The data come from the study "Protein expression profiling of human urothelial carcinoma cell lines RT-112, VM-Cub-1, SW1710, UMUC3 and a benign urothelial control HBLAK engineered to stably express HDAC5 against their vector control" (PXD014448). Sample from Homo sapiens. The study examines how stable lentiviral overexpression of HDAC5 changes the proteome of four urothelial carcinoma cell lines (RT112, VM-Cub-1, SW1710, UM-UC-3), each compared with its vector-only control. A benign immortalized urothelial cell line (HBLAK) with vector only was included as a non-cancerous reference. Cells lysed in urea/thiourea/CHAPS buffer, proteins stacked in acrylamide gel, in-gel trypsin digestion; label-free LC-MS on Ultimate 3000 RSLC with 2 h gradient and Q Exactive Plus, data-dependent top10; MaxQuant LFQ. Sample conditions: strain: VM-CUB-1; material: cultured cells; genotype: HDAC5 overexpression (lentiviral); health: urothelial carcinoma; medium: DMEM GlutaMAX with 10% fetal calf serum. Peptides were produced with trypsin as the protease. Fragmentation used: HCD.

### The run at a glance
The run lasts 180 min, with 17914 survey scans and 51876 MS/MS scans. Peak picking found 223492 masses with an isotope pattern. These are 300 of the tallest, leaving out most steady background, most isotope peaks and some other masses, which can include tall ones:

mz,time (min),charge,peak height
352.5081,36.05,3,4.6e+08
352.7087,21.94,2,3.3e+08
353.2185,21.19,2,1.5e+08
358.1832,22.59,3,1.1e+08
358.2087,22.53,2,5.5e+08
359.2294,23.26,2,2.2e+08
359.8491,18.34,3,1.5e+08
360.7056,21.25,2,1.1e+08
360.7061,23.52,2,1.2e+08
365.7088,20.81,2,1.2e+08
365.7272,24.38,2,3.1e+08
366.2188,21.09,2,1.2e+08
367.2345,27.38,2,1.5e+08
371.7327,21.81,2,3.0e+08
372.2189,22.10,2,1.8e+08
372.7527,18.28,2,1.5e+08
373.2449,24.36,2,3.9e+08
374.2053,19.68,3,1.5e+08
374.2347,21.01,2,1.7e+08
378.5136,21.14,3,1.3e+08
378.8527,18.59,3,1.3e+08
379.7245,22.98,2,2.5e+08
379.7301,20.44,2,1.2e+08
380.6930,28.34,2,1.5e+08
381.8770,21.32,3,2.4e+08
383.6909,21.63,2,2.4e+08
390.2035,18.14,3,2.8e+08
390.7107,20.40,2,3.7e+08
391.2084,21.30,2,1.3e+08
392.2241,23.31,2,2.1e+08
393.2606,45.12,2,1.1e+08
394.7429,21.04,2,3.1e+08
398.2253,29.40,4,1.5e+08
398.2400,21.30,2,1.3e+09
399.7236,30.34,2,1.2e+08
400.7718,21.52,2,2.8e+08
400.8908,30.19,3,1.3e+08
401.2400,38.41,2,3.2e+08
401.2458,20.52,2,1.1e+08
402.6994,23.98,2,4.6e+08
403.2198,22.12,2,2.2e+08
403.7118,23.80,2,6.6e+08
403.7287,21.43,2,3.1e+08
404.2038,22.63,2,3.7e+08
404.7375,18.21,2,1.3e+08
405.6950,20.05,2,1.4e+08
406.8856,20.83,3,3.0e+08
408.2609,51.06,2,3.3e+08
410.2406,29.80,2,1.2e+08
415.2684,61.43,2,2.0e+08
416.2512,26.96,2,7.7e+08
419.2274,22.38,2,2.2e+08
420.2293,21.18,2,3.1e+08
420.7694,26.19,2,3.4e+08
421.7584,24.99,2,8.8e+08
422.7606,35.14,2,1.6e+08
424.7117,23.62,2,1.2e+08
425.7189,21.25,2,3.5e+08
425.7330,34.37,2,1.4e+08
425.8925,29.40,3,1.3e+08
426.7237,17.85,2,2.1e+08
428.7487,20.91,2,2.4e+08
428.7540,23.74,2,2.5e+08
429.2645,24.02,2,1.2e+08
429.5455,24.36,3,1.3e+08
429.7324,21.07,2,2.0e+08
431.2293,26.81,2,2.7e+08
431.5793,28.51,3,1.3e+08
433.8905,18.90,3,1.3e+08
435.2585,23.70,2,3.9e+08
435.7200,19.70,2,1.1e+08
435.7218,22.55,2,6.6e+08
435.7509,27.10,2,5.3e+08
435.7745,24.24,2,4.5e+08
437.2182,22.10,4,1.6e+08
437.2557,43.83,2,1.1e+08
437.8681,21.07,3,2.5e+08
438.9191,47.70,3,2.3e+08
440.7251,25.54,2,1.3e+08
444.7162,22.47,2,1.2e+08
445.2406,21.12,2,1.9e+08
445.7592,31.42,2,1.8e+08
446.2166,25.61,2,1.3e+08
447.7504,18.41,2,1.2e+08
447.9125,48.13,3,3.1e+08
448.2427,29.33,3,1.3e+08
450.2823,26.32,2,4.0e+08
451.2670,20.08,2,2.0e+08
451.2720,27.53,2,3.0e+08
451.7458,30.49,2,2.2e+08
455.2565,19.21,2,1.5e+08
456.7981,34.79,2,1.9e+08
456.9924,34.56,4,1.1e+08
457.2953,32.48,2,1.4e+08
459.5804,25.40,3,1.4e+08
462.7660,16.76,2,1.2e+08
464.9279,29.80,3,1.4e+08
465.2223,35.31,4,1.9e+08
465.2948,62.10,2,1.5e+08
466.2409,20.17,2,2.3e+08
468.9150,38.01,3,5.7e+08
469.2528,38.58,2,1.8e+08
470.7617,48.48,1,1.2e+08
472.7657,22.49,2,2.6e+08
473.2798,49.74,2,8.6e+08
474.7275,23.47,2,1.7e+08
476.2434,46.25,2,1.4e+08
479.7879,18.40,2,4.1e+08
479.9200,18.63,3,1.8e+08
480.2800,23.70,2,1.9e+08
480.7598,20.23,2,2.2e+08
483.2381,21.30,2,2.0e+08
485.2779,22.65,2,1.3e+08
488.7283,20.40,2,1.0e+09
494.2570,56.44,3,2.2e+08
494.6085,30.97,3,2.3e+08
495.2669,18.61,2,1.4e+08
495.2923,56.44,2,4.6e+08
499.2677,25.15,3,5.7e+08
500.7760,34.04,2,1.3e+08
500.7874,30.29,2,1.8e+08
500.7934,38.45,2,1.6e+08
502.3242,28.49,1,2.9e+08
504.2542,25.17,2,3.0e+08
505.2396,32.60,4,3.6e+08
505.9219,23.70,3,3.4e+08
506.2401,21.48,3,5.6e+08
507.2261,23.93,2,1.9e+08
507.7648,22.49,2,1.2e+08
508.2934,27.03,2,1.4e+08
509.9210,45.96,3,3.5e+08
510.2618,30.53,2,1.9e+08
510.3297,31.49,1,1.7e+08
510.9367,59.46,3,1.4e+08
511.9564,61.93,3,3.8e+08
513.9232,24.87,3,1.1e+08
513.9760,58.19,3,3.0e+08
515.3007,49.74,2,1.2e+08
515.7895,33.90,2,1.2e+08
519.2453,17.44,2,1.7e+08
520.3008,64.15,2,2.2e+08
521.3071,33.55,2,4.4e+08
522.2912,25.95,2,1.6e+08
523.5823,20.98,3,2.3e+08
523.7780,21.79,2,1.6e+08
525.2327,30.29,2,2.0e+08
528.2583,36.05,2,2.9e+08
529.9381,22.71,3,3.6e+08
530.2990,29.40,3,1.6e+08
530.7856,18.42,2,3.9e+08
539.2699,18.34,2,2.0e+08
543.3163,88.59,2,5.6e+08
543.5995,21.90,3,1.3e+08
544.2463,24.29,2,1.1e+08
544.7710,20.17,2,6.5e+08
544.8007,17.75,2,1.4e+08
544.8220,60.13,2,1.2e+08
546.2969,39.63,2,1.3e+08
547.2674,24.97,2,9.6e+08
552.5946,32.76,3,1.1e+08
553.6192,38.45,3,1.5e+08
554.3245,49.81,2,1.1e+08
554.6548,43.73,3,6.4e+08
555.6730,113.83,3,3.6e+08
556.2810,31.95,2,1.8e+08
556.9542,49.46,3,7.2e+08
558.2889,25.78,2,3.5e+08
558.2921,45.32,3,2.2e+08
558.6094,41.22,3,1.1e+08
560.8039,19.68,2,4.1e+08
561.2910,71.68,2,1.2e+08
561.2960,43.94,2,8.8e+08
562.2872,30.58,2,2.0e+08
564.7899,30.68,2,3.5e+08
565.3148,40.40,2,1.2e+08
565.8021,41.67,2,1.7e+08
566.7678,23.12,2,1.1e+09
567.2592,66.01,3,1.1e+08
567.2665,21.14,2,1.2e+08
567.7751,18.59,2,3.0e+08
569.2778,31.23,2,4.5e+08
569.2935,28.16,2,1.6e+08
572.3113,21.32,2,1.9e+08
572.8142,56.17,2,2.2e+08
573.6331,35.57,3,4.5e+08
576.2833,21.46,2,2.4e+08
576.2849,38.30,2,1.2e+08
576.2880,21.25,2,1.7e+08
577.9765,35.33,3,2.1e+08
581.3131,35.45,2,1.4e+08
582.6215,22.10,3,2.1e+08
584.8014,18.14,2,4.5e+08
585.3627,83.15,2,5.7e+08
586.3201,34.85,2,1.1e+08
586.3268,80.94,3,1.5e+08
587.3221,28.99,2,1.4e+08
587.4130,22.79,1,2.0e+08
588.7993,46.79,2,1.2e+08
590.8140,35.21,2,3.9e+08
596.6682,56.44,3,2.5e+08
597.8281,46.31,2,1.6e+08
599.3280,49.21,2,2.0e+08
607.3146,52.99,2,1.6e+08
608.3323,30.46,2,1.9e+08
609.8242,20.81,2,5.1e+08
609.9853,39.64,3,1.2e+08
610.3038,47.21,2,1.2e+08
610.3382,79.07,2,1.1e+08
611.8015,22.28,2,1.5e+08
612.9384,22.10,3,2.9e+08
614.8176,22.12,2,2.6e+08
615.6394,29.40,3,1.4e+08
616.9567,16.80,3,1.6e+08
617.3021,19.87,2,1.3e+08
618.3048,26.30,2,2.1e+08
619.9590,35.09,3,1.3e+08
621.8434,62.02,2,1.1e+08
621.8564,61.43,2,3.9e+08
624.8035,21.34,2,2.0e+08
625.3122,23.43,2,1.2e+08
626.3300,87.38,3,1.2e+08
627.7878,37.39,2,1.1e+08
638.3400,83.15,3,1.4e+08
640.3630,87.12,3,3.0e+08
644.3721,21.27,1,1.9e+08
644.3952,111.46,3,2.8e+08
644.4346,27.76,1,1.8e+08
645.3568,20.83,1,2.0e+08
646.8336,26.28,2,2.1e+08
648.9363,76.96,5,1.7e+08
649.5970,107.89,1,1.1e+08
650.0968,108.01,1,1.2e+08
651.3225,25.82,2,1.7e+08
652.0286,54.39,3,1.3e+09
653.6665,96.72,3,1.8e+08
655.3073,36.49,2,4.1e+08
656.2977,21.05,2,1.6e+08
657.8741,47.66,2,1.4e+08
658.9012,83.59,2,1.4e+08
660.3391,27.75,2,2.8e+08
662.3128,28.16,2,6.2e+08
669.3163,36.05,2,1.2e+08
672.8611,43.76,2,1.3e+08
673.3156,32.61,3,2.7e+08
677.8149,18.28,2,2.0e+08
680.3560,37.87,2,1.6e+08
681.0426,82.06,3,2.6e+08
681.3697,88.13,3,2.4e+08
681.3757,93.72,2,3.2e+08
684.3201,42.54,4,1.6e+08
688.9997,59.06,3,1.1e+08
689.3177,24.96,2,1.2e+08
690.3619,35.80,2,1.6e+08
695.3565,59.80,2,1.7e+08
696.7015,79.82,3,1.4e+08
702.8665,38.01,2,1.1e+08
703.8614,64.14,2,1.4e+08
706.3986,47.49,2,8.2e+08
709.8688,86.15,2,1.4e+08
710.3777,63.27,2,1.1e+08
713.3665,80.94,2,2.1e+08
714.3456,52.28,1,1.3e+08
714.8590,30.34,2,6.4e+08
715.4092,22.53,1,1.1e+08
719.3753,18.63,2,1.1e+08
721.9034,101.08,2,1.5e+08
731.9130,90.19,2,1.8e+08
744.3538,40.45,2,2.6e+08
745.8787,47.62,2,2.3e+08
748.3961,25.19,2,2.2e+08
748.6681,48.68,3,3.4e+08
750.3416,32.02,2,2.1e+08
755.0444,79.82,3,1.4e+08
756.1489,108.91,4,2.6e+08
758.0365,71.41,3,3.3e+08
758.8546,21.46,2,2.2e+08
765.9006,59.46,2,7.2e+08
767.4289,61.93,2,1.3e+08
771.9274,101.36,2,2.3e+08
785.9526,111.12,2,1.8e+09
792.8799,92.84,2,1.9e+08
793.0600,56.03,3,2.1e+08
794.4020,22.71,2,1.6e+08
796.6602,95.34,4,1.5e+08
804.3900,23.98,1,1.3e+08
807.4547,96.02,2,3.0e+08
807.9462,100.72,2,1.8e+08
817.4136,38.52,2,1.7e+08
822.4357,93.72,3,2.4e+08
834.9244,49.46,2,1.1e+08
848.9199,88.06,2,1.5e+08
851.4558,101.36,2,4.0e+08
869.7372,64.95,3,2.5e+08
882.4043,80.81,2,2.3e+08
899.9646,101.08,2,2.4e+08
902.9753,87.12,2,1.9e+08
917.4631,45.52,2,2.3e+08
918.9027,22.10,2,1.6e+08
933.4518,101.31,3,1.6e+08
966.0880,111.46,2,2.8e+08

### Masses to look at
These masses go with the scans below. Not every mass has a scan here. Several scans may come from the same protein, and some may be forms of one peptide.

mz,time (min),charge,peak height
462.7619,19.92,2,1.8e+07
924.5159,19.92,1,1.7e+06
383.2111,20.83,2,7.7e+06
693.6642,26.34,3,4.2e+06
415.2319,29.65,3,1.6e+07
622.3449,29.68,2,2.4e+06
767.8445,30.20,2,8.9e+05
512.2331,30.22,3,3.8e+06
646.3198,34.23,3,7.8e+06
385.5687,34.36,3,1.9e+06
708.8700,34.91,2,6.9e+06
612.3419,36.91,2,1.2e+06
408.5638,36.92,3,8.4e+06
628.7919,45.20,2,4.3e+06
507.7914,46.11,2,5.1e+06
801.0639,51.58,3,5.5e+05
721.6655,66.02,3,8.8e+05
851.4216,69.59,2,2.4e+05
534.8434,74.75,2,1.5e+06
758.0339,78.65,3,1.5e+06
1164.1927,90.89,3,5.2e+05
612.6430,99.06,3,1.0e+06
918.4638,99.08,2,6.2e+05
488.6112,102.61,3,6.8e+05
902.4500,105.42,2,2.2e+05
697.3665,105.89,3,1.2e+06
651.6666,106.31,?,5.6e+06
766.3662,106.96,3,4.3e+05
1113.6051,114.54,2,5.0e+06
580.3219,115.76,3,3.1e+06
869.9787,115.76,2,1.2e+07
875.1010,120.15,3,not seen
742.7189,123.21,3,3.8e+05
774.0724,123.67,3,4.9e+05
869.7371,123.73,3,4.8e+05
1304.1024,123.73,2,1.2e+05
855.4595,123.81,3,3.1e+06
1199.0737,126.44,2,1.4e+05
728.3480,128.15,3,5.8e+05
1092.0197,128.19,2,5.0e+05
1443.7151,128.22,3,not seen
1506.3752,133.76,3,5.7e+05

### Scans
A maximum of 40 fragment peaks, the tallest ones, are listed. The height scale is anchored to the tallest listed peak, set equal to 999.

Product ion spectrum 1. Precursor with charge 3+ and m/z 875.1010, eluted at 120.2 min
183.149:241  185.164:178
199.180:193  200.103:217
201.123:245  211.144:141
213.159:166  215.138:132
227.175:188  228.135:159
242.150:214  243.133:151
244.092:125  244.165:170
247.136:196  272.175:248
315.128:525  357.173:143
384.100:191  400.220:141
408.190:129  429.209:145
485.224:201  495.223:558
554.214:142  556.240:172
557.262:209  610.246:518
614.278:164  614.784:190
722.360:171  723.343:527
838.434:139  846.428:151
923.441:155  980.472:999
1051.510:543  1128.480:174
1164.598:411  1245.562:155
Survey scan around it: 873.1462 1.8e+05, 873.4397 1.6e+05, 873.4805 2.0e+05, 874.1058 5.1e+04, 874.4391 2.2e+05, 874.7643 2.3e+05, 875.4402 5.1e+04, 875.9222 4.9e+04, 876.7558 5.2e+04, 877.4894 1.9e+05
Likeliest peptide: unidentified

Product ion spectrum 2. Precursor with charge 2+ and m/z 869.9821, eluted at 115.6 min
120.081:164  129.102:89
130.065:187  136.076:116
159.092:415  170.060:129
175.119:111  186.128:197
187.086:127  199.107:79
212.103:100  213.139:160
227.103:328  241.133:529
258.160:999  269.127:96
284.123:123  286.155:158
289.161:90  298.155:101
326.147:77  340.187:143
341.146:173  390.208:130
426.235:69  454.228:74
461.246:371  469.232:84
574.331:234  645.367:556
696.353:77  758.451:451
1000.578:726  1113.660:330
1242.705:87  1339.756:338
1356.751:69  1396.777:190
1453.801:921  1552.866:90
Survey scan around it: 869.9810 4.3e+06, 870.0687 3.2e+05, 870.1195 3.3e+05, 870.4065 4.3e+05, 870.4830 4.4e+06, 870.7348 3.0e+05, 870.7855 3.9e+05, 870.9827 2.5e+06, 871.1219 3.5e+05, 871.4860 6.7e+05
Likeliest peptide: WVGGPEIELIAIATGGR
Match confidence: very high
Protein: T-complex protein 1 subunit epsilon (CCT5, P48643)
Matched peaks:
159.092 Imm-W
175.119 y1
199.107 int(PE-CO)
212.103 int(GGP)
227.103 int(PE)
258.160 a2
284.123 int(GPE)
286.155 b2
289.161 y3
340.187 int(PEI)
341.146 int(GGPE)
390.208 y4
461.246 y5
469.232 int(PEIE)
574.331 y6
645.367 y7
758.451 y8
1000.578 y10
1113.660 y11
1242.705 y12
1339.756 y13
1396.777 y14
1453.801 y15
1552.866 y16

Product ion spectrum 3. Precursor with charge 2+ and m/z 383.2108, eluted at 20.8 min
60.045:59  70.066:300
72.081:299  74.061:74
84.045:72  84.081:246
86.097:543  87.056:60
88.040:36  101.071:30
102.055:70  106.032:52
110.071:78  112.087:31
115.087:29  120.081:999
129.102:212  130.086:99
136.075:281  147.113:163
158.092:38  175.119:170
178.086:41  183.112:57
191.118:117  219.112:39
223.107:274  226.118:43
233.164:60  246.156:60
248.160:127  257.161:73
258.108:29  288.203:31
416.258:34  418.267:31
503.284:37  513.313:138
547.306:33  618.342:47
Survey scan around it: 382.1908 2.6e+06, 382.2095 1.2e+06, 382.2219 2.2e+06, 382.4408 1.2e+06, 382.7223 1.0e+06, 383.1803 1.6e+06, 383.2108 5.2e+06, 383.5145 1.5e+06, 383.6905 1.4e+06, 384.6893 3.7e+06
Likeliest peptide: FAEGITK
Match confidence: very high
Protein: Exosome RNA helicase MTR4 (MTREX, P42285)
Matched peaks:
74.061 Imm-T
84.045 Imm-E-H2O
84.081 Imm-K-NH3
86.097 Imm-L/I
102.055 Imm-E
120.081 Imm-F
129.102 y1-H2O
130.086 y1-NH3
147.113 y1
191.118 a2
219.112 b2
248.160 y2
258.108 int(AEG)
418.267 y4
547.306 y5
618.342 y6

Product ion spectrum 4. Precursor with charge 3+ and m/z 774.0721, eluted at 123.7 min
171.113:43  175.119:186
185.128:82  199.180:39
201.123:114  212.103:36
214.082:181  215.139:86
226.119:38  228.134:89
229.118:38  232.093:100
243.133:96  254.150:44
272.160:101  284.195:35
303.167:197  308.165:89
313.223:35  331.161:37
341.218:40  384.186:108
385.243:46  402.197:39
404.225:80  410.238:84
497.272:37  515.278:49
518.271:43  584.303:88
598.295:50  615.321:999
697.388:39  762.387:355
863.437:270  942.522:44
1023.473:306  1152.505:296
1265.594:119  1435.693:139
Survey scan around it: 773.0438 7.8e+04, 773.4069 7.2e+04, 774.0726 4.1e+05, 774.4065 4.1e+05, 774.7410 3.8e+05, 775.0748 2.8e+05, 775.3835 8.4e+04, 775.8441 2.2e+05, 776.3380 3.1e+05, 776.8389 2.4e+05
Likeliest peptide: SSGVALSIAVGLLEC[+57.0215]TFPNTGAR
Match confidence: very high
Protein: Protein transport protein Sec23A (SEC23A, Q15436)
Matched peaks:
171.113 int(VA)
175.119 y1
185.128 int(AL)
201.123 int(LS)
212.103 int(PN)
214.082 b3-H2O
215.139 int(LE-CO)
228.134 int(GVA)
232.093 b3
243.133 int(LE)
254.150 int(ALS-H2O)
272.160 int(ALS)
284.195 int(VAL)
303.167 a4
308.165 y6++
331.161 b4
341.218 int(GVAL)
384.186 b5-H2O
385.243 int(ALSI)
402.197 b5
404.225 y4
497.272 b6-H2O
515.278 b6
518.271 y5
584.303 b7-H2O
598.295 y6-NH3
615.321 y6
697.388 b8-H2O
762.387 y7
863.437 y8
942.522 b11
1023.473 y9
1152.505 y10
1265.594 y11
1435.693 y13

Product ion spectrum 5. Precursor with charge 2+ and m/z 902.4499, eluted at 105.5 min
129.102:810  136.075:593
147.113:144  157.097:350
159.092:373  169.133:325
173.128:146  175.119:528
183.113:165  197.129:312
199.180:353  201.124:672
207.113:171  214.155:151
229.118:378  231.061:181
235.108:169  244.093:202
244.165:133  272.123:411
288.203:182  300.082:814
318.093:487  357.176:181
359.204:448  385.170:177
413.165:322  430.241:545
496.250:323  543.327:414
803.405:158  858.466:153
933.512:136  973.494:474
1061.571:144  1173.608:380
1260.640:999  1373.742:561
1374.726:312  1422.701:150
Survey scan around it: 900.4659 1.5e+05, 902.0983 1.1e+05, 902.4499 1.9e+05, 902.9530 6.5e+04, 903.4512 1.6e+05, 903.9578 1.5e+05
Likeliest peptide: DDSIISSLDVTDIAPSR
Match confidence: very high
Protein: DNA repair protein XRCC4 (XRCC4, Q13426)
Matched peaks:
173.128 int(SI-CO)
175.119 y1
183.113 int(SI-H2O)
201.124 int(SI)
229.118 int(LD)
231.061 b2
300.082 b3-H2O
318.093 b3
359.204 y3
413.165 b4-H2O
430.241 y4
543.327 y5
858.466 y8
973.494 y9
1173.608 y11
1260.640 y12

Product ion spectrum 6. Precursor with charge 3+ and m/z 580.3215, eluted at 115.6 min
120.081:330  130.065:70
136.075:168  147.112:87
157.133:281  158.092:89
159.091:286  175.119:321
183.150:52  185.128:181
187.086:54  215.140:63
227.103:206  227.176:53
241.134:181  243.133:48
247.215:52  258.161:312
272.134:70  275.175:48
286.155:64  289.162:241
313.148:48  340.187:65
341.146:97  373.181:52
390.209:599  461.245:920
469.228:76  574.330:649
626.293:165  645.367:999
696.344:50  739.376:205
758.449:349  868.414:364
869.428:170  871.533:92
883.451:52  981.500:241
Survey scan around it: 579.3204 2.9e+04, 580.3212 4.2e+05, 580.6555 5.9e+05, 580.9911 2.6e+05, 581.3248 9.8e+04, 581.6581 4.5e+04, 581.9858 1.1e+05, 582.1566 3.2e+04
The same neutral mass as scan 2, in a different charge state and at about the same time. Shared peaks include scan 2's b2, y1, y3, y4, y5, y6, y7 and y8.
Likeliest peptide: WVGGPEIELIAIATGGR
Match confidence: very high
Protein: T-complex protein 1 subunit epsilon (CCT5, P48643)
Matched peaks:
157.133 int(IA-CO)
158.092 y1-NH3
159.091 Imm-W
175.119 y1
185.128 int(IA)
215.140 int(EI-CO)
227.103 int(PE)
227.176 int(LI)
243.133 int(EI)
258.161 a2
272.134 y3-NH3
286.155 b2
289.162 y3
340.187 int(PEI)
341.146 int(GGPE)
373.181 y4-NH3
390.209 y4
461.245 y5
469.228 int(PEIE)
574.330 y6
626.293 b6
645.367 y7
739.376 b7
758.449 y8
868.414 b8
871.533 y9
981.500 b9

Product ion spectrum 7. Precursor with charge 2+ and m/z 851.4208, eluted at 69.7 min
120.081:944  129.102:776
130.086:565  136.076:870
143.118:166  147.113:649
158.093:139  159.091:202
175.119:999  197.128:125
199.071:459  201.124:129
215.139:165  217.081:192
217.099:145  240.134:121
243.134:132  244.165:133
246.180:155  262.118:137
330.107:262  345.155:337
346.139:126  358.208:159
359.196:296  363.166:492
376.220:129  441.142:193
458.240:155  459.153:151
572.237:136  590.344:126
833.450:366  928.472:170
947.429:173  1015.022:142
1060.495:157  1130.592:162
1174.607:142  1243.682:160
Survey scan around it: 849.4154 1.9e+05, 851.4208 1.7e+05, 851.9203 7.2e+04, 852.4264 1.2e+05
Likeliest peptide: C[+39.9949]VSELEEEKQQLVK
Match confidence: low
Protein: Golgin subfamily B member 1 (GOLGB1, Q14789), if the peptide is right
Matched peaks:
129.102 y1-H2O
130.086 y1-NH3
147.113 y1
246.180 y2
330.107 b3
441.142 b4-H2O
459.153 b4
572.237 b5
1130.592 y9
1243.682 y10

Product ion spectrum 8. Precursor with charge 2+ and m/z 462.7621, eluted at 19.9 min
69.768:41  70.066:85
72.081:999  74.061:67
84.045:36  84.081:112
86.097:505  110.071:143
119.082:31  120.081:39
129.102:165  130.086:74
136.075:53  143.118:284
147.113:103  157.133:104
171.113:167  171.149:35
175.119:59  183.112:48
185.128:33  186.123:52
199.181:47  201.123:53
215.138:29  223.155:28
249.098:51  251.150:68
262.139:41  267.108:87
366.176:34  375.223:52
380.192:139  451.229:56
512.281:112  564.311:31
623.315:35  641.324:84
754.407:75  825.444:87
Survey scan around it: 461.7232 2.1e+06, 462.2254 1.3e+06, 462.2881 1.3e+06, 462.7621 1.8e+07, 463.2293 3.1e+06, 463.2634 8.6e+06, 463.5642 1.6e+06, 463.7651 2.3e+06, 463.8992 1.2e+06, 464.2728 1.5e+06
Likeliest peptide: VAIEHLDK
Match confidence: very high
Protein: T-complex protein 1 subunit epsilon (CCT5, P48643)
Matched peaks:
72.081 Imm-V
84.045 Imm-E-H2O
84.081 Imm-K-NH3
86.097 Imm-L/I
110.071 Imm-H
129.102 y1-H2O
130.086 y1-NH3
143.118 a2
147.113 y1
157.133 int(AI-CO)
171.113 b2
185.128 int(AI)
223.155 int(HL-CO)
249.098 int(EH-H2O)
251.150 int(HL)
262.139 y2
267.108 int(EH)
366.176 int(HLD)
375.223 y3
380.192 int(IEH)
451.229 int(AIEH)
512.281 y4
623.315 y5-H2O
641.324 y5
754.407 y6
825.444 y7

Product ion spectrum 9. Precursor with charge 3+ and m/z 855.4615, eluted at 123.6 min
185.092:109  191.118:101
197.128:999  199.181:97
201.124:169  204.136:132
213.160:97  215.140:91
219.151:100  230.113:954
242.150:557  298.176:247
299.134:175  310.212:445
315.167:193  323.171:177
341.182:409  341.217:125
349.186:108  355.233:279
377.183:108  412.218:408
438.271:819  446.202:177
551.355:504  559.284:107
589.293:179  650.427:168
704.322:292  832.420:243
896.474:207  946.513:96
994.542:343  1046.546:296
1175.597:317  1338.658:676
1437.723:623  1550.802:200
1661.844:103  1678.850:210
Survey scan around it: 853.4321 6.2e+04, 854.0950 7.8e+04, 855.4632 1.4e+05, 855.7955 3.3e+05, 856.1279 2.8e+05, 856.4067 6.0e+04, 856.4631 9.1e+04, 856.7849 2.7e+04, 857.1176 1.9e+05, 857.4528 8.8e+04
Likeliest peptide: TGAFSIPVIQIVYETLKDQQEGK
Match confidence: very high
Protein: ATP-dependent RNA helicase DDX1 (DDX1, Q92499)
Matched peaks:
197.128 int(PV)
201.124 int(SI)
204.136 y2
213.160 int(VI)
215.140 int(TL)
230.113 b3
242.150 int(IQ)
298.176 int(SIP)
310.212 int(IPV)
315.167 y3-H2O
341.217 int(VIQ)
349.186 a4
355.233 int(IQI)
377.183 b4
438.271 int(PVIQ)
446.202 b5-H2O
551.355 int(PVIQI)
559.284 b6-H2O
589.293 y5
650.427 int(PVIQIV)
704.322 y6
832.420 y7
896.474 y15++
994.542 y17++
1046.546 y9
1175.597 y10
1338.658 y11
1437.723 y12
1550.802 y13
1661.844 y14-NH3
1678.850 y14

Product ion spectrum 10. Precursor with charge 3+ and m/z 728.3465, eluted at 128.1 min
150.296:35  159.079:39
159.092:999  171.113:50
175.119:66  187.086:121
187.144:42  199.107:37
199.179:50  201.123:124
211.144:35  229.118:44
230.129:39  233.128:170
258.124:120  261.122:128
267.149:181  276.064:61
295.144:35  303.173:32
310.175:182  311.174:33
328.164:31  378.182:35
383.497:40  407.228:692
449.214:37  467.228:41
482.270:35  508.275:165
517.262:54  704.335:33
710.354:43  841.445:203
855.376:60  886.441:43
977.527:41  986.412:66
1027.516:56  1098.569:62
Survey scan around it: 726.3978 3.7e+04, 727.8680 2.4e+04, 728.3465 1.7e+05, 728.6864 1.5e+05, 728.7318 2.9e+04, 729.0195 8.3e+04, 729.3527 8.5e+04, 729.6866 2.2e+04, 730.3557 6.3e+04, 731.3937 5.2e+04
Likeliest peptide: FFTAIC[+57.0215]DMVAWLGYTPYK
Match confidence: high
Protein: Glutamine--tRNA ligase (QARS1, P47897)
Matched peaks:
159.092 Imm-W
171.113 int(VA)
199.107 int(TP)
230.129 int(AW-CO)
233.128 int(PY-CO)
258.124 int(AW)
261.122 int(PY)
267.149 a2
276.064 int(C[+57.0215]D)
295.144 b2
310.175 y2
378.182 b3-H2O
407.228 y3
449.214 b4-H2O
467.228 b4
508.275 y4
710.354 y6-H2O
841.445 y7
855.376 b7
986.412 b8
1027.516 y8
1098.569 y9

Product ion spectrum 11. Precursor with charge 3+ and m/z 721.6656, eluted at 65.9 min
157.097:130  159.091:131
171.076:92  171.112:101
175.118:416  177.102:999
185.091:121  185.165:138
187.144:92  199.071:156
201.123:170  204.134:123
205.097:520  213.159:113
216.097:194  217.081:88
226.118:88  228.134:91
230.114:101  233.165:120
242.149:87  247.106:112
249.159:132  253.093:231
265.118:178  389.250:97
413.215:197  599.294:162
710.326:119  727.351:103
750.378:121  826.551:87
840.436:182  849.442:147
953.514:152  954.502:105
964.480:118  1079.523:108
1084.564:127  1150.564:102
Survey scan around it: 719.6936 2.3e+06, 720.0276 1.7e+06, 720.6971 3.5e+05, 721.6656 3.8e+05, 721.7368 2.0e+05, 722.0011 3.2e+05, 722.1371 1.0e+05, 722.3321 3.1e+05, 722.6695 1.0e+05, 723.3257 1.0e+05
Likeliest peptide: GFESPSDNSSAMLLQWHEK
Match confidence: high
Protein: Actin-related protein 2/3 complex subunit 5 (ARPC5, O15511)
Matched peaks:
157.097 int(SP-CO)
159.091 Imm-W
177.102 a2
185.091 int(SP)
199.071 int(ES-H2O)
205.097 b2
217.081 int(ES)
242.149 int(LQ)
413.215 y3
599.294 y4
710.326 y5-NH3
727.351 y5
840.436 y6
953.514 y7
1084.564 y8

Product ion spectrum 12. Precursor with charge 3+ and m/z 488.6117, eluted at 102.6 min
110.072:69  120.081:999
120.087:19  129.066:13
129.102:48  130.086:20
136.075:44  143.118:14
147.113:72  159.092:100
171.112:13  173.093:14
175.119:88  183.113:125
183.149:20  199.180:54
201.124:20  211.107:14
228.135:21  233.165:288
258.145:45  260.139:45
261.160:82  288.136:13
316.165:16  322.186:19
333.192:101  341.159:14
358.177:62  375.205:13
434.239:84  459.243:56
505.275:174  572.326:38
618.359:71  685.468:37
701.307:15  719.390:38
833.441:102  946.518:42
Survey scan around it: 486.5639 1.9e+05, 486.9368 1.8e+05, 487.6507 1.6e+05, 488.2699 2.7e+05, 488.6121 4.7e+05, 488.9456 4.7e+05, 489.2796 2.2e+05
Likeliest peptide: FLSGIINFIHFR
Match confidence: very high
Protein: Kinetochore protein Nuf2 (NUF2, Q9BZD4)
Matched peaks:
110.072 Imm-H
120.081 Imm-F
143.118 int(GI-CO)
171.112 int(GI)
175.119 y1
183.113 int(LS-H2O)
201.124 int(LS)
228.135 int(IN)
233.165 a2
258.145 int(LSG)
261.160 b2
322.186 y2
459.243 y3
572.326 y4
719.390 y5
833.441 y6
946.518 y7

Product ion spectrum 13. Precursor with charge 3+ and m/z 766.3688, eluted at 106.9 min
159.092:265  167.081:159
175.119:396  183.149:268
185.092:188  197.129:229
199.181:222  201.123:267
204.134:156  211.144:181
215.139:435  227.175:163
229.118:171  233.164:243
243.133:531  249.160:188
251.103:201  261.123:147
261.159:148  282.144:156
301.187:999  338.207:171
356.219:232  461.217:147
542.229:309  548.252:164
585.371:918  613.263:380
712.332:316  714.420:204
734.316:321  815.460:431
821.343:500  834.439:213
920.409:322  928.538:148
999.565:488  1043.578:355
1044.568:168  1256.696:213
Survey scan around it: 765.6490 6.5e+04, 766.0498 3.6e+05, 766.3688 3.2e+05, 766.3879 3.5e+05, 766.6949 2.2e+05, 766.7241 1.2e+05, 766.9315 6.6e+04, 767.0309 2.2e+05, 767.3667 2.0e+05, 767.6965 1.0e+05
Likeliest peptide: ELLFYPPSMEAVVSGESC[+57.0215]PGK
Match confidence: high
Protein: BOS complex subunit NOMO2 (NOMO2, Q5JPE7) (or a close relative)
Matched peaks:
204.134 y2
215.139 a2
243.133 b2
282.144 int(PPS)
301.187 y3
338.207 b3-H2O
356.219 b3
461.217 y4
542.229 int(PPSME)
548.252 y5
613.263 int(PPSMEA)
734.316 y7
821.343 y8
920.409 y9

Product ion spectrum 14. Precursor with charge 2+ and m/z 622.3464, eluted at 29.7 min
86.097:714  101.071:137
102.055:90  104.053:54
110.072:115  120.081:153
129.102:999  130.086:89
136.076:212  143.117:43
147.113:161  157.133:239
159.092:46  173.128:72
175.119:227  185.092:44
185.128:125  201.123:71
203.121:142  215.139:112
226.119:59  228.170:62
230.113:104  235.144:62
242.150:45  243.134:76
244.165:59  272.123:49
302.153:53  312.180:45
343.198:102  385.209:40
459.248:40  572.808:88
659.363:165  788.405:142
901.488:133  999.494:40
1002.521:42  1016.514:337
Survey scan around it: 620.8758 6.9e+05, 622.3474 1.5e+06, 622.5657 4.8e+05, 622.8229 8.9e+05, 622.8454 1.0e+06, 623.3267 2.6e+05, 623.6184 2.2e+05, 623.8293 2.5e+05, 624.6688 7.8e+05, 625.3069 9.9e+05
Likeliest peptide: VKDLESLFHR
Match confidence: very high
Protein: Lamin-B2 (LMNB2, Q03252)
Matched peaks:
86.097 Imm-L/I
102.055 Imm-E
110.072 Imm-H
120.081 Imm-F
173.128 int(SL-CO)
175.119 y1
201.123 int(SL)
215.139 int(LE-CO)
228.170 b2
243.134 int(LE)
312.180 y2
343.198 b3
459.248 y3
572.808 y9++
659.363 y5
788.405 y6
901.488 y7
999.494 y8-NH3
1016.514 y8

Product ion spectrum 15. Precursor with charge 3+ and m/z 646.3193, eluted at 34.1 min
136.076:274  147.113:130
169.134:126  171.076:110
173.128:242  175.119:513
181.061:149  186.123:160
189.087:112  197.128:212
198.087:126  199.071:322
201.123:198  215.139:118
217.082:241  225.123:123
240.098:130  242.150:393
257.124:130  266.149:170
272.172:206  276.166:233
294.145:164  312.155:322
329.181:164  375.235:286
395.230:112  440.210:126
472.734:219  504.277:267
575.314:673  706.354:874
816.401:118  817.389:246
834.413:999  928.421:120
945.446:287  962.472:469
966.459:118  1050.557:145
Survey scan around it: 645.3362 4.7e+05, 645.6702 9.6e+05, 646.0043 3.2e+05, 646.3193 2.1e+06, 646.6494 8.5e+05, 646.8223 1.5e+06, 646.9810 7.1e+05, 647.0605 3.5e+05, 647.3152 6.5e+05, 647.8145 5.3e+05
Likeliest peptide: [+57.0215]-TGLTPLMEAASGGYAEVGR
Match confidence: very low
Protein: Ankyrin repeat and KH domain-containing protein 1 (ANKHD1, Q8IWZ3) (or a close relative), if the peptide is right
Matched peaks:
136.076 Imm-Y
175.119 y1
198.087 b2-H2O
266.149 y5++
329.181 b3
966.459 y10

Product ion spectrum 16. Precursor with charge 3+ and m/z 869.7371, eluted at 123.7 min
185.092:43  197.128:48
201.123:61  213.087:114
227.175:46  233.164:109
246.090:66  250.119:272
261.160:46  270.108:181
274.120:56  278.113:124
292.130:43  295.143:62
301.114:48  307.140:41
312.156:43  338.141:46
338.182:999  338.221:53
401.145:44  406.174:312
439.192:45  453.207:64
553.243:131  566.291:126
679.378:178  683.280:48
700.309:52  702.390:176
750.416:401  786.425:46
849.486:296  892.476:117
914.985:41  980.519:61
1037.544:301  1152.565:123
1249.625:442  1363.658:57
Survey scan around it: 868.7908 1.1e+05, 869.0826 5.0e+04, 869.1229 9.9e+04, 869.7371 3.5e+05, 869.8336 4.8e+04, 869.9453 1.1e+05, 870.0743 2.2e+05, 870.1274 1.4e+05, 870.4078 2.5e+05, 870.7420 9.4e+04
Likeliest peptide: NYQFFIGENMNPDGMVALLDYR
Match confidence: very high
Protein: Translationally-controlled tumor protein (TPT1, P13693)
Matched peaks:
185.092 int(PD-CO)
213.087 int(PD)
227.175 int(LL)
233.164 int(FI-CO)
246.090 int(NM)
250.119 a2
261.160 int(FI)
270.108 int(PDG)
278.113 b2
292.130 int(YQ)
295.143 int(FF)
301.114 int(GEN)
338.182 y2
401.145 int(PDGM)
406.174 b3
453.207 y3
553.243 b4
566.291 y4
679.378 y5
683.280 b5-NH3
700.309 b5
750.416 y6
849.486 y7
980.519 y8
1037.544 y9
1152.565 y10
1249.625 y11
1363.658 y12

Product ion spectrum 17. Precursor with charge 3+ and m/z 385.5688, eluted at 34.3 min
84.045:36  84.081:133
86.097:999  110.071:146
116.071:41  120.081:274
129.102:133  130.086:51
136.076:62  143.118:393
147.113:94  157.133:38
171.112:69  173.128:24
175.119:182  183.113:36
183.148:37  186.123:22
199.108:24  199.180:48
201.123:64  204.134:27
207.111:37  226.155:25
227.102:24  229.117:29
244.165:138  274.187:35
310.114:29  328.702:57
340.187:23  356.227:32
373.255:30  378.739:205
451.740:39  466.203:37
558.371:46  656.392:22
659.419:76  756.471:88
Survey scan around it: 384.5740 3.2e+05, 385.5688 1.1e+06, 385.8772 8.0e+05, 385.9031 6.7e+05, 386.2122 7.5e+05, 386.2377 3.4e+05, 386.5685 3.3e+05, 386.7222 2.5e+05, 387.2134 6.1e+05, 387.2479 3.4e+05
Likeliest peptide: KKQQKPELR
Match confidence: very low
Protein: Receptor-type tyrosine-protein phosphatase H (PTPRH, Q9HD43), if the peptide is right
Matched peaks:
84.045 Imm-E-H2O
84.081 Imm-K-NH3
86.097 Imm-L/I
129.102 b2++
175.119 y1
340.187 int(PEL)

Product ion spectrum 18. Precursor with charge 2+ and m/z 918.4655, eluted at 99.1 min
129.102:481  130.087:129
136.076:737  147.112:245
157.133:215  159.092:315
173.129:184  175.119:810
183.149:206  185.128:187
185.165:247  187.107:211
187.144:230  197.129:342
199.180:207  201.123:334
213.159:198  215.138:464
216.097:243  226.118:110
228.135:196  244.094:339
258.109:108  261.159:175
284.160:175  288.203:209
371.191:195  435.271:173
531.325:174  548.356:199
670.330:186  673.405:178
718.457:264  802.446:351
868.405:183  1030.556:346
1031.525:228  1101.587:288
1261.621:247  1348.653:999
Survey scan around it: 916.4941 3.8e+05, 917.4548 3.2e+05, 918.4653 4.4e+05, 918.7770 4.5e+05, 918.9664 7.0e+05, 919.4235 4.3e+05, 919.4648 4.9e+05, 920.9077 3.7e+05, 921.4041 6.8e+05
Likeliest peptide: LTSSVSC[+57.0215]ALDEAAAALTR
Match confidence: very high
Protein: Ankyrin repeat and KH domain-containing protein 1 (ANKHD1, Q8IWZ3) (or a close relative)
Matched peaks:
157.133 int(AL-CO)
175.119 y1
185.128 int(AL)
187.107 int(SV)
187.144 a2
197.129 b2-H2O
215.138 b2
284.160 b3-H2O
371.191 b4-H2O
531.325 y5
673.405 y7
802.446 y8
1030.556 y10
1101.587 y11
1261.621 y12
1348.653 y13

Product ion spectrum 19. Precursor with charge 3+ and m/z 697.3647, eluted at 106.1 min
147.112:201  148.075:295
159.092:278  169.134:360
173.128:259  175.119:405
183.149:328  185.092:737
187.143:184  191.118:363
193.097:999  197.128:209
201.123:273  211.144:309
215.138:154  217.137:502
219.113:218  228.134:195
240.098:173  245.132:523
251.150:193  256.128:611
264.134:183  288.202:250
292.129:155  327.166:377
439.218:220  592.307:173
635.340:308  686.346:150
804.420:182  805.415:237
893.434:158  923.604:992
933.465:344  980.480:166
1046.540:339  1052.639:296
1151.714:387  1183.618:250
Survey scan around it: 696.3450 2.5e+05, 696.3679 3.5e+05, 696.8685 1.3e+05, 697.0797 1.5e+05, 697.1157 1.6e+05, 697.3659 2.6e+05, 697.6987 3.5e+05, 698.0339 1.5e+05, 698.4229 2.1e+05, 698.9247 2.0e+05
Likeliest peptide: [+42.0106]-AAAAQLSLTQLSSGNPVYEK
Match confidence: high
Protein: Epidermal growth factor receptor substrate 15 (EPS15, P42566)
Matched peaks:
147.112 y1
185.092 b2
228.134 a3
256.128 b3
327.166 b4
439.218 y3
635.340 y5
893.434 y8

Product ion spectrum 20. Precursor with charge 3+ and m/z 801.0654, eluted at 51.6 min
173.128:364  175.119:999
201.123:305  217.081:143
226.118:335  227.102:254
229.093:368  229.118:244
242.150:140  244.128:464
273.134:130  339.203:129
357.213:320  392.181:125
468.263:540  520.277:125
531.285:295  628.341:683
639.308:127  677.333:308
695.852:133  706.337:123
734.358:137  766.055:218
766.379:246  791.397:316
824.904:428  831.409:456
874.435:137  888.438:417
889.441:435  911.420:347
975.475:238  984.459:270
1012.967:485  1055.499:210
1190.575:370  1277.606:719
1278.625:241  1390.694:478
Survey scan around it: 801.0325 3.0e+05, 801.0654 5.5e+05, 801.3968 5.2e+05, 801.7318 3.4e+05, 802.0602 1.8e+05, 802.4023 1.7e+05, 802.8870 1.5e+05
Likeliest peptide: no peptide assigned

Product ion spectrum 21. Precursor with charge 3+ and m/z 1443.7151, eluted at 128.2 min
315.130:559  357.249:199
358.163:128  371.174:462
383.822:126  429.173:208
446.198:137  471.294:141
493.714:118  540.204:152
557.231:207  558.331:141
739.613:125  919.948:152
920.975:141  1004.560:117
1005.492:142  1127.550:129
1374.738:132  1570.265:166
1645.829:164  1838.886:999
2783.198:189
Likeliest peptide: NEANQPLC[+57.0215]LPALLIYTEASDYIPDDHQDYAEALINPIK with an M+1 precursor
Match confidence: low
Protein: 1-phosphatidylinositol 4,5-bisphosphate phosphodiesterase beta-3 (PLCB3, Q01970), if the peptide is right
Matched peaks:
315.130 b3
357.249 y3
371.174 int(PLC[+57.0215])
429.173 b4
471.294 y4
540.204 b5-NH3
557.231 b5
919.948 y16++
1838.886 y16

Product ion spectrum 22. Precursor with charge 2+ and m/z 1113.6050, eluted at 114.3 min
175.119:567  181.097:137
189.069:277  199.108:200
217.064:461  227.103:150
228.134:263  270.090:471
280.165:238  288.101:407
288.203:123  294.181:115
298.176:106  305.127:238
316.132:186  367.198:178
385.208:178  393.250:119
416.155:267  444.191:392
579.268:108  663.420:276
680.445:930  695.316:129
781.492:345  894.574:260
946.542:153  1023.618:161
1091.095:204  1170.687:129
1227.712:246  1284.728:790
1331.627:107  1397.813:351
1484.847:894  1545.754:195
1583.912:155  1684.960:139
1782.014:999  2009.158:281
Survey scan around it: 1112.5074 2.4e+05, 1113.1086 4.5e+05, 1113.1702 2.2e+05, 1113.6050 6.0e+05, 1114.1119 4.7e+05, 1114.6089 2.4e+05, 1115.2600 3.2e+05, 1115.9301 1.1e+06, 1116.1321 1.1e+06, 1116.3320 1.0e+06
Likeliest peptide: M[+15.9949]SVQ[-17.0265]PTVSLGGFEITPPVVLR
Match confidence: low
Protein: Nucleophosmin (NPM1, P06748), if the peptide is right
Matched peaks:
175.119 y1
181.097 int(PT-H2O)
199.108 int(PT)
217.064 b2-H2O
228.134 int(LGG)
280.165 int(PTV-H2O)
288.203 y2
294.181 int(PPV)
298.176 int(PTV)
316.132 b3-H2O
385.208 int(PTVS)
393.250 int(PPVV)
663.420 y6-NH3
680.445 y6
781.492 y7
894.574 y8
1023.618 y9
1170.687 y10
1227.712 y11
1284.728 y12
1397.813 y13
1484.847 y14
1583.912 y15
1684.960 y16
1782.014 y17

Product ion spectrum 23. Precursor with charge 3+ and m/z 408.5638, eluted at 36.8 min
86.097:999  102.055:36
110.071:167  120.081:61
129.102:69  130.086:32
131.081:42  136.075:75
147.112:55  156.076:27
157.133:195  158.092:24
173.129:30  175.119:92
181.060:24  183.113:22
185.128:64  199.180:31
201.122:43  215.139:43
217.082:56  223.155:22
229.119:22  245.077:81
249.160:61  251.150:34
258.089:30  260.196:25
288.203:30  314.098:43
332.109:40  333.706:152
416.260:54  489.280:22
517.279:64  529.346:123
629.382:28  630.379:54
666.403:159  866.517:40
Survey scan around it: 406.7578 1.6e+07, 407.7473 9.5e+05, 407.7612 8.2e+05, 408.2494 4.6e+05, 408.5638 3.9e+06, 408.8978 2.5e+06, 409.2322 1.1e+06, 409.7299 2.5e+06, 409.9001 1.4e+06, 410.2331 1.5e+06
Likeliest peptide: IDESIHLQLR
Match confidence: very high
Protein: Eukaryotic translation initiation factor 3 subunit L (EIF3L, Q9Y262)
Matched peaks:
86.097 Imm-L/I
102.055 Imm-E
110.071 Imm-H
158.092 y1-NH3
175.119 y1
201.122 a2
217.082 int(ES)
223.155 int(IH-CO)
229.119 b2
245.077 int(DE)
251.150 int(IH)
288.203 y2
314.098 int(DES-H2O)
332.109 int(DES)
333.706 y5++
416.260 y3
489.280 y8-H2O++
529.346 y4
666.403 y5
866.517 y7

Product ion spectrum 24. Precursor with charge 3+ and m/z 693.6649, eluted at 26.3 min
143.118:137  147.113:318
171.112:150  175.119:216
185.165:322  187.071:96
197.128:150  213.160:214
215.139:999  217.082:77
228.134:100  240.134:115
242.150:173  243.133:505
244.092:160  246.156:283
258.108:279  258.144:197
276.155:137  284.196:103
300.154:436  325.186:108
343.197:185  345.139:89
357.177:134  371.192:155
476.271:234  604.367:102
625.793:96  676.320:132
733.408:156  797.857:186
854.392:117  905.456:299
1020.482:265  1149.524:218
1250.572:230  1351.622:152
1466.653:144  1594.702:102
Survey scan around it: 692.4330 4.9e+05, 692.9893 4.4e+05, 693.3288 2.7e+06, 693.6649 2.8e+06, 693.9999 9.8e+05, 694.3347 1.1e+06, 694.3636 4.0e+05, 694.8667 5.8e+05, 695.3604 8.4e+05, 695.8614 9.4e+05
Likeliest peptide: QTPKSWTPSMQSEQNTTK
Match confidence: low
Protein: Caprin-2 (CAPRIN2, Q6IMN6), if the peptide is right
Matched peaks:
147.113 y1
228.134 b4++
625.793 y11++
676.320 y12++
1250.572 y11
1351.622 y12

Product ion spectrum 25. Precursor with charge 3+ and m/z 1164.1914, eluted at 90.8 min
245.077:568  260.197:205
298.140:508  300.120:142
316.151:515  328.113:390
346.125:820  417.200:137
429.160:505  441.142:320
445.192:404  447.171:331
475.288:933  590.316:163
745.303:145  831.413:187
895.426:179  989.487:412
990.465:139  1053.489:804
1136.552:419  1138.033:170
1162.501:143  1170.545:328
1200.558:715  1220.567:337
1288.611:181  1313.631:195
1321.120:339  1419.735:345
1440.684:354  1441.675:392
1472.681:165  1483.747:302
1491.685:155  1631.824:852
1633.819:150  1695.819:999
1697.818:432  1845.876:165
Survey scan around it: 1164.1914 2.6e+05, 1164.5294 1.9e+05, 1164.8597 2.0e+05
Likeliest peptide: VTDETSGC[+57.0215]SLTC[+57.0215]AQFHPDGLIFGTGTM[+15.9949]DSQIK with an M+1 precursor
Match confidence: high
Protein: Pre-mRNA-processing factor 19 (PRPF19, Q9UMS4)
Matched peaks:
245.077 int(DE)
260.197 y2
298.140 b3-H2O
316.151 b3
328.113 int(TDE-H2O)
346.125 int(TDE)
417.200 a4
445.192 b4
447.171 int(TDET)
475.288 y4
590.316 y5
895.426 y8
989.487 y10-CH4SO
1053.489 y10
1136.552 y11-CH4SO
1200.558 y11
1220.567 y22++
1313.631 y12
1472.681 y27++
1483.747 y14
1631.824 y16-CH4SO
1695.819 y16

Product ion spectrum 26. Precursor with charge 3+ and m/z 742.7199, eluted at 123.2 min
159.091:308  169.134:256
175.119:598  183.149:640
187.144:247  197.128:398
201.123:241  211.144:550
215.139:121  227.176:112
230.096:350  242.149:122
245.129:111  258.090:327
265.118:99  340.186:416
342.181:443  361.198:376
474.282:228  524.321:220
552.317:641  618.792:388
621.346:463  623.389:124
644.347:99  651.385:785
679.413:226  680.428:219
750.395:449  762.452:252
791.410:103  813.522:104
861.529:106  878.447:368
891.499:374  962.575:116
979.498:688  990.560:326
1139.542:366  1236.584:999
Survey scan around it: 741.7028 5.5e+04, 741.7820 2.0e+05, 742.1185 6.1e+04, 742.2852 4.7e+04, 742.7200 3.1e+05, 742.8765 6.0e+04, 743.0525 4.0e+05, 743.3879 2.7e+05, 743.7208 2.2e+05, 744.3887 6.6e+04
Likeliest peptide: VPPFPLPLEPC[+57.0215]TQEFLWR
Match confidence: very high
Protein: General transcription factor 3C polypeptide 1 (GTF3C1, Q12789)
Matched peaks:
159.091 Imm-W
169.134 a2
175.119 y1
183.149 int(PL-CO)
197.128 b2
211.144 int(PL)
230.096 int(PC[+57.0215]-CO)
245.129 int(PF)
258.090 int(PC[+57.0215])
340.186 int(PLE)
342.181 int(PPF)
361.198 y2
474.282 y3
552.317 int(PPFPL)
618.792 y9++
621.346 y4
623.389 a6
651.385 b6
750.395 y5
861.529 b8
878.447 y6
962.575 a9
979.498 y7
990.560 b9
1139.542 y8
1236.584 y9

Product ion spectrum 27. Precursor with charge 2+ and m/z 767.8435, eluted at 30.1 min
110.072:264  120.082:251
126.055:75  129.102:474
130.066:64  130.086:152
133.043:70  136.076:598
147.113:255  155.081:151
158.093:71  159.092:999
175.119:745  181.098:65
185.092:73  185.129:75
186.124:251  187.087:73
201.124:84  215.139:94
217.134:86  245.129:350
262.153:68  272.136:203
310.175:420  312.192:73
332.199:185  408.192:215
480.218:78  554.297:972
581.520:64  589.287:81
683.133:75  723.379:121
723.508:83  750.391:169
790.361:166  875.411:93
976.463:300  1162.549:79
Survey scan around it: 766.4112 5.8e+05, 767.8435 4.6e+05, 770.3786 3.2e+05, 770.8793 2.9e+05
Likeliest peptide: ADWWTNTAHYNR
Match confidence: high
Protein: Pre-mRNA-processing-splicing factor 8 (PRPF8, Q6P2Q9)
Matched peaks:
110.072 Imm-H
136.076 Imm-Y
158.093 y1-NH3
159.092 Imm-W
175.119 y1
272.136 y2-NH3
480.218 y8-NH3++
589.287 y4
875.411 y7
976.463 y8
1162.549 y9

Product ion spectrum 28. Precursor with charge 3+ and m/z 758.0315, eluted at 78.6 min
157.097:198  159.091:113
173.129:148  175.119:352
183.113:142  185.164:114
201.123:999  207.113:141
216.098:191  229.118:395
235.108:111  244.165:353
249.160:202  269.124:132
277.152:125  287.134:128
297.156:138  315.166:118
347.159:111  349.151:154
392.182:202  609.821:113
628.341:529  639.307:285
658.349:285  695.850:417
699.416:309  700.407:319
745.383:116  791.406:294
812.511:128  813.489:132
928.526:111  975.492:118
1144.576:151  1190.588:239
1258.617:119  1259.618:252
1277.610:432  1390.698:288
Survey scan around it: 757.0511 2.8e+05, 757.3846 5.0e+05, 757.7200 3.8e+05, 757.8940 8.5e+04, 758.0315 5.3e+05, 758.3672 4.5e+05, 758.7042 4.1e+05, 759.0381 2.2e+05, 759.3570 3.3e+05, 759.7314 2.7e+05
Likeliest peptide: no peptide assigned

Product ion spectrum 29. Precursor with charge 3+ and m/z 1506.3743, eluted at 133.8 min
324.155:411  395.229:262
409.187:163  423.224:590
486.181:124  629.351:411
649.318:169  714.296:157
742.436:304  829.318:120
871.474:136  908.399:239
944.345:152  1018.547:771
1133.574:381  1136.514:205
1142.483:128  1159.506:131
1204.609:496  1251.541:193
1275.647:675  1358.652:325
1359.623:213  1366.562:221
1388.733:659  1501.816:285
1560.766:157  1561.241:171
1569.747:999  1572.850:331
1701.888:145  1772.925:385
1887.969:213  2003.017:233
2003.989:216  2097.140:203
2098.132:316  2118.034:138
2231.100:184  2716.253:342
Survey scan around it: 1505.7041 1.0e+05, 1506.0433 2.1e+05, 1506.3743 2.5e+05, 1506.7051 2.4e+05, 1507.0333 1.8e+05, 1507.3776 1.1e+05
Likeliest peptide: TVSNDSFFNFFAPPEVPESGDLDDDAEAILAADFEIGHFLR with an M+2 precursor
Match confidence: high
Matched peaks:
324.155 int(PPE)
409.187 int(FFN)
423.224 int(PPEV)
486.181 int(PESGD)
629.351 y5
649.318 int(PPEVPE)
742.436 y6
871.474 y7
1018.547 y8
1133.574 y9
1142.483 b10-NH3
1159.506 b10
1204.609 y10
1275.647 y11
1358.652 y25++
1388.733 y12
1501.816 y13
1561.241 y29-NH3++
1569.747 y29++
1572.850 y14
1701.888 y15
1772.925 y16
1887.969 y17
2231.100 y20
2716.253 y25

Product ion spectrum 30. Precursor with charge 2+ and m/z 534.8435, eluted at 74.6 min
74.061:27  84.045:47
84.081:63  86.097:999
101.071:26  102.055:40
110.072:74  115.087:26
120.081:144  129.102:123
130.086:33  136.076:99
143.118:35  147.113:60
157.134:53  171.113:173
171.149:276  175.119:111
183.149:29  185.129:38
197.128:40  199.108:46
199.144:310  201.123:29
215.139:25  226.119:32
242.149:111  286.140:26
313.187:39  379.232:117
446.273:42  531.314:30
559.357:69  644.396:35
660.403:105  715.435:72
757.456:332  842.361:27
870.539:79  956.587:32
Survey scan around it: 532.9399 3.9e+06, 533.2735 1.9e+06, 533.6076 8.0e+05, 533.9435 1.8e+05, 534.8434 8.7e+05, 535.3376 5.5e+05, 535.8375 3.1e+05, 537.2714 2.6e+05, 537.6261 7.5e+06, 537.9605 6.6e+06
Likeliest peptide: VVLPTLASLR
Match confidence: very high
Protein: 1-phosphatidylinositol 4,5-bisphosphate phosphodiesterase beta-3 (PLCB3, Q01970)
Matched peaks:
74.061 Imm-T
86.097 Imm-L/I
157.134 int(LA-CO)
171.113 int(PT-CO)
171.149 a2
175.119 y1
185.129 int(LA)
197.128 int(TL-H2O)
199.108 int(PT)
199.144 b2
201.123 int(SL)
215.139 int(TL)
379.232 y7++
446.273 y4
559.357 y5
660.403 y6
757.456 y7
870.539 y8

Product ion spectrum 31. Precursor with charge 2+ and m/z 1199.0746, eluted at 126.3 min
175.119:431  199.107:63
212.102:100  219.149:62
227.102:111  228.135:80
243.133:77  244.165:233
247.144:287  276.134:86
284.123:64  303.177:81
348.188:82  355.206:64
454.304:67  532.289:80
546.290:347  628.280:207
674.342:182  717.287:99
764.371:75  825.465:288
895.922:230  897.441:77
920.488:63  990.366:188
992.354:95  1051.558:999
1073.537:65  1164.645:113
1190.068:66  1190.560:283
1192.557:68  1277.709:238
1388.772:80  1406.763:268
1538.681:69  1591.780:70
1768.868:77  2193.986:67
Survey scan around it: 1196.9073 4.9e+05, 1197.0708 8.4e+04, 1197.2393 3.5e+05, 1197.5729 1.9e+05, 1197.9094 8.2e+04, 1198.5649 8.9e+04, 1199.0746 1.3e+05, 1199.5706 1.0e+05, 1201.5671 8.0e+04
Likeliest peptide: DLIMDNC[+57.0215]EELIPEYLNFIR
Match confidence: high
Protein: Putative heat shock protein HSP 90-alpha A4 (HSP90AA4P, Q58FG1)
Matched peaks:
175.119 y1
199.107 int(PE-CO)
227.102 int(PE)
228.135 int(LN)
243.133 int(EL)
532.289 y4-NH3
825.465 y6
1051.558 y8
1164.645 y9
1190.068 p-H2O++
1190.560 p-NH3++
1277.709 y10
1388.772 y11-H2O
1406.763 y11

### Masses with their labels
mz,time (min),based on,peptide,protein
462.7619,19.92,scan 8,VAIEHLDK,CCT5
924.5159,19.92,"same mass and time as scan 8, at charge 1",VAIEHLDK,CCT5
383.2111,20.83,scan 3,FAEGITK,MTREX
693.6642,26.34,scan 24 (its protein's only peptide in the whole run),QTPKSWTPSMQSEQNTTK (uncertain),"CAPRIN2, if the peptide is right (rests on one peptide)"
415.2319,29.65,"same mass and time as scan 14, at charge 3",VKDLESLFHR,LMNB2
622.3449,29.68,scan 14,VKDLESLFHR,LMNB2
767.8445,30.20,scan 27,ADWWTNTAHYNR,PRPF8
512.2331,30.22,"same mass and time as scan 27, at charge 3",ADWWTNTAHYNR,PRPF8
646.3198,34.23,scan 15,[+57.0215]-TGLTPLMEAASGGYAEVGR (only a guess),"ANKHD1 (or a close relative), if the peptide is right"
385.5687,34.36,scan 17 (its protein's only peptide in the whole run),KKQQKPELR (only a guess),"PTPRH, if the peptide is right (rests on one peptide)"
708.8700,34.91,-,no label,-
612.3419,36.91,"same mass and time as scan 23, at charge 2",IDESIHLQLR,EIF3L
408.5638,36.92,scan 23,IDESIHLQLR,EIF3L
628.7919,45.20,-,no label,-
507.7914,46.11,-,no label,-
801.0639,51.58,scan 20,no label,-
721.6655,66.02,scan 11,GFESPSDNSSAMLLQWHEK,ARPC5
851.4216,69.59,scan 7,C[+39.9949]VSELEEEKQQLVK (only a guess),"GOLGB1, if the peptide is right"
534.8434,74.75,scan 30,VVLPTLASLR,PLCB3
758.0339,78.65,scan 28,no label,-
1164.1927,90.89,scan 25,VTDETSGC[+57.0215]SLTC[+57.0215]AQFHPDGLIFGTGTM[+15.9949]DSQIK with an M+1 precursor,PRPF19
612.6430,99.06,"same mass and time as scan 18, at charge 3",LTSSVSC[+57.0215]ALDEAAAALTR,ANKHD1 (or a close relative)
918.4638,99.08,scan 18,LTSSVSC[+57.0215]ALDEAAAALTR,ANKHD1 (or a close relative)
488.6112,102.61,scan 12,FLSGIINFIHFR,NUF2
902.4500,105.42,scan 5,DDSIISSLDVTDIAPSR,XRCC4
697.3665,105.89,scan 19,[+42.0106]-AAAAQLSLTQLSSGNPVYEK,EPS15
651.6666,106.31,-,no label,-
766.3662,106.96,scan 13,ELLFYPPSMEAVVSGESC[+57.0215]PGK,NOMO2 (or a close relative)
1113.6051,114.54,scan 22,M[+15.9949]SVQ[-17.0265]PTVSLGGFEITPPVVLR (only a guess),"NPM1, if the peptide is right"
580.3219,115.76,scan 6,WVGGPEIELIAIATGGR,CCT5
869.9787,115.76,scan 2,WVGGPEIELIAIATGGR,CCT5
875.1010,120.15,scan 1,no label,-
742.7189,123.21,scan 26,VPPFPLPLEPC[+57.0215]TQEFLWR,GTF3C1
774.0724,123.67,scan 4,SSGVALSIAVGLLEC[+57.0215]TFPNTGAR,SEC23A
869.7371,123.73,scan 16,NYQFFIGENMNPDGMVALLDYR,TPT1
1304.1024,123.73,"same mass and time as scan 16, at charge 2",NYQFFIGENMNPDGMVALLDYR,TPT1
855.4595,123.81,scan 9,TGAFSIPVIQIVYETLKDQQEGK,DDX1
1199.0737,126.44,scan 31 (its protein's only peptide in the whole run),DLIMDNC[+57.0215]EELIPEYLNFIR,HSP90AA4P (rests on one peptide)
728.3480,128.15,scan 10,FFTAIC[+57.0215]DMVAWLGYTPYK,QARS1
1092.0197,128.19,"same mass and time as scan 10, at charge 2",FFTAIC[+57.0215]DMVAWLGYTPYK,QARS1
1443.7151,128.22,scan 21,NEANQPLC[+57.0215]LPALLIYTEASDYIPDDHQDYAEALINPIK with an M+1 precursor (uncertain),"PLCB3, if the peptide is right"
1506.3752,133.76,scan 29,TVSNDSFFNFFAPPEVPESGDLDDDAEAILAADFEIGHFLR with an M+2 precursor,-

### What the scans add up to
- Scans 2, 6 and 8: 2 peptides of T-complex protein 1 subunit epsilon (CCT5, P48643). These scans cover residues 143-150 and 324-340 of its 541 residues.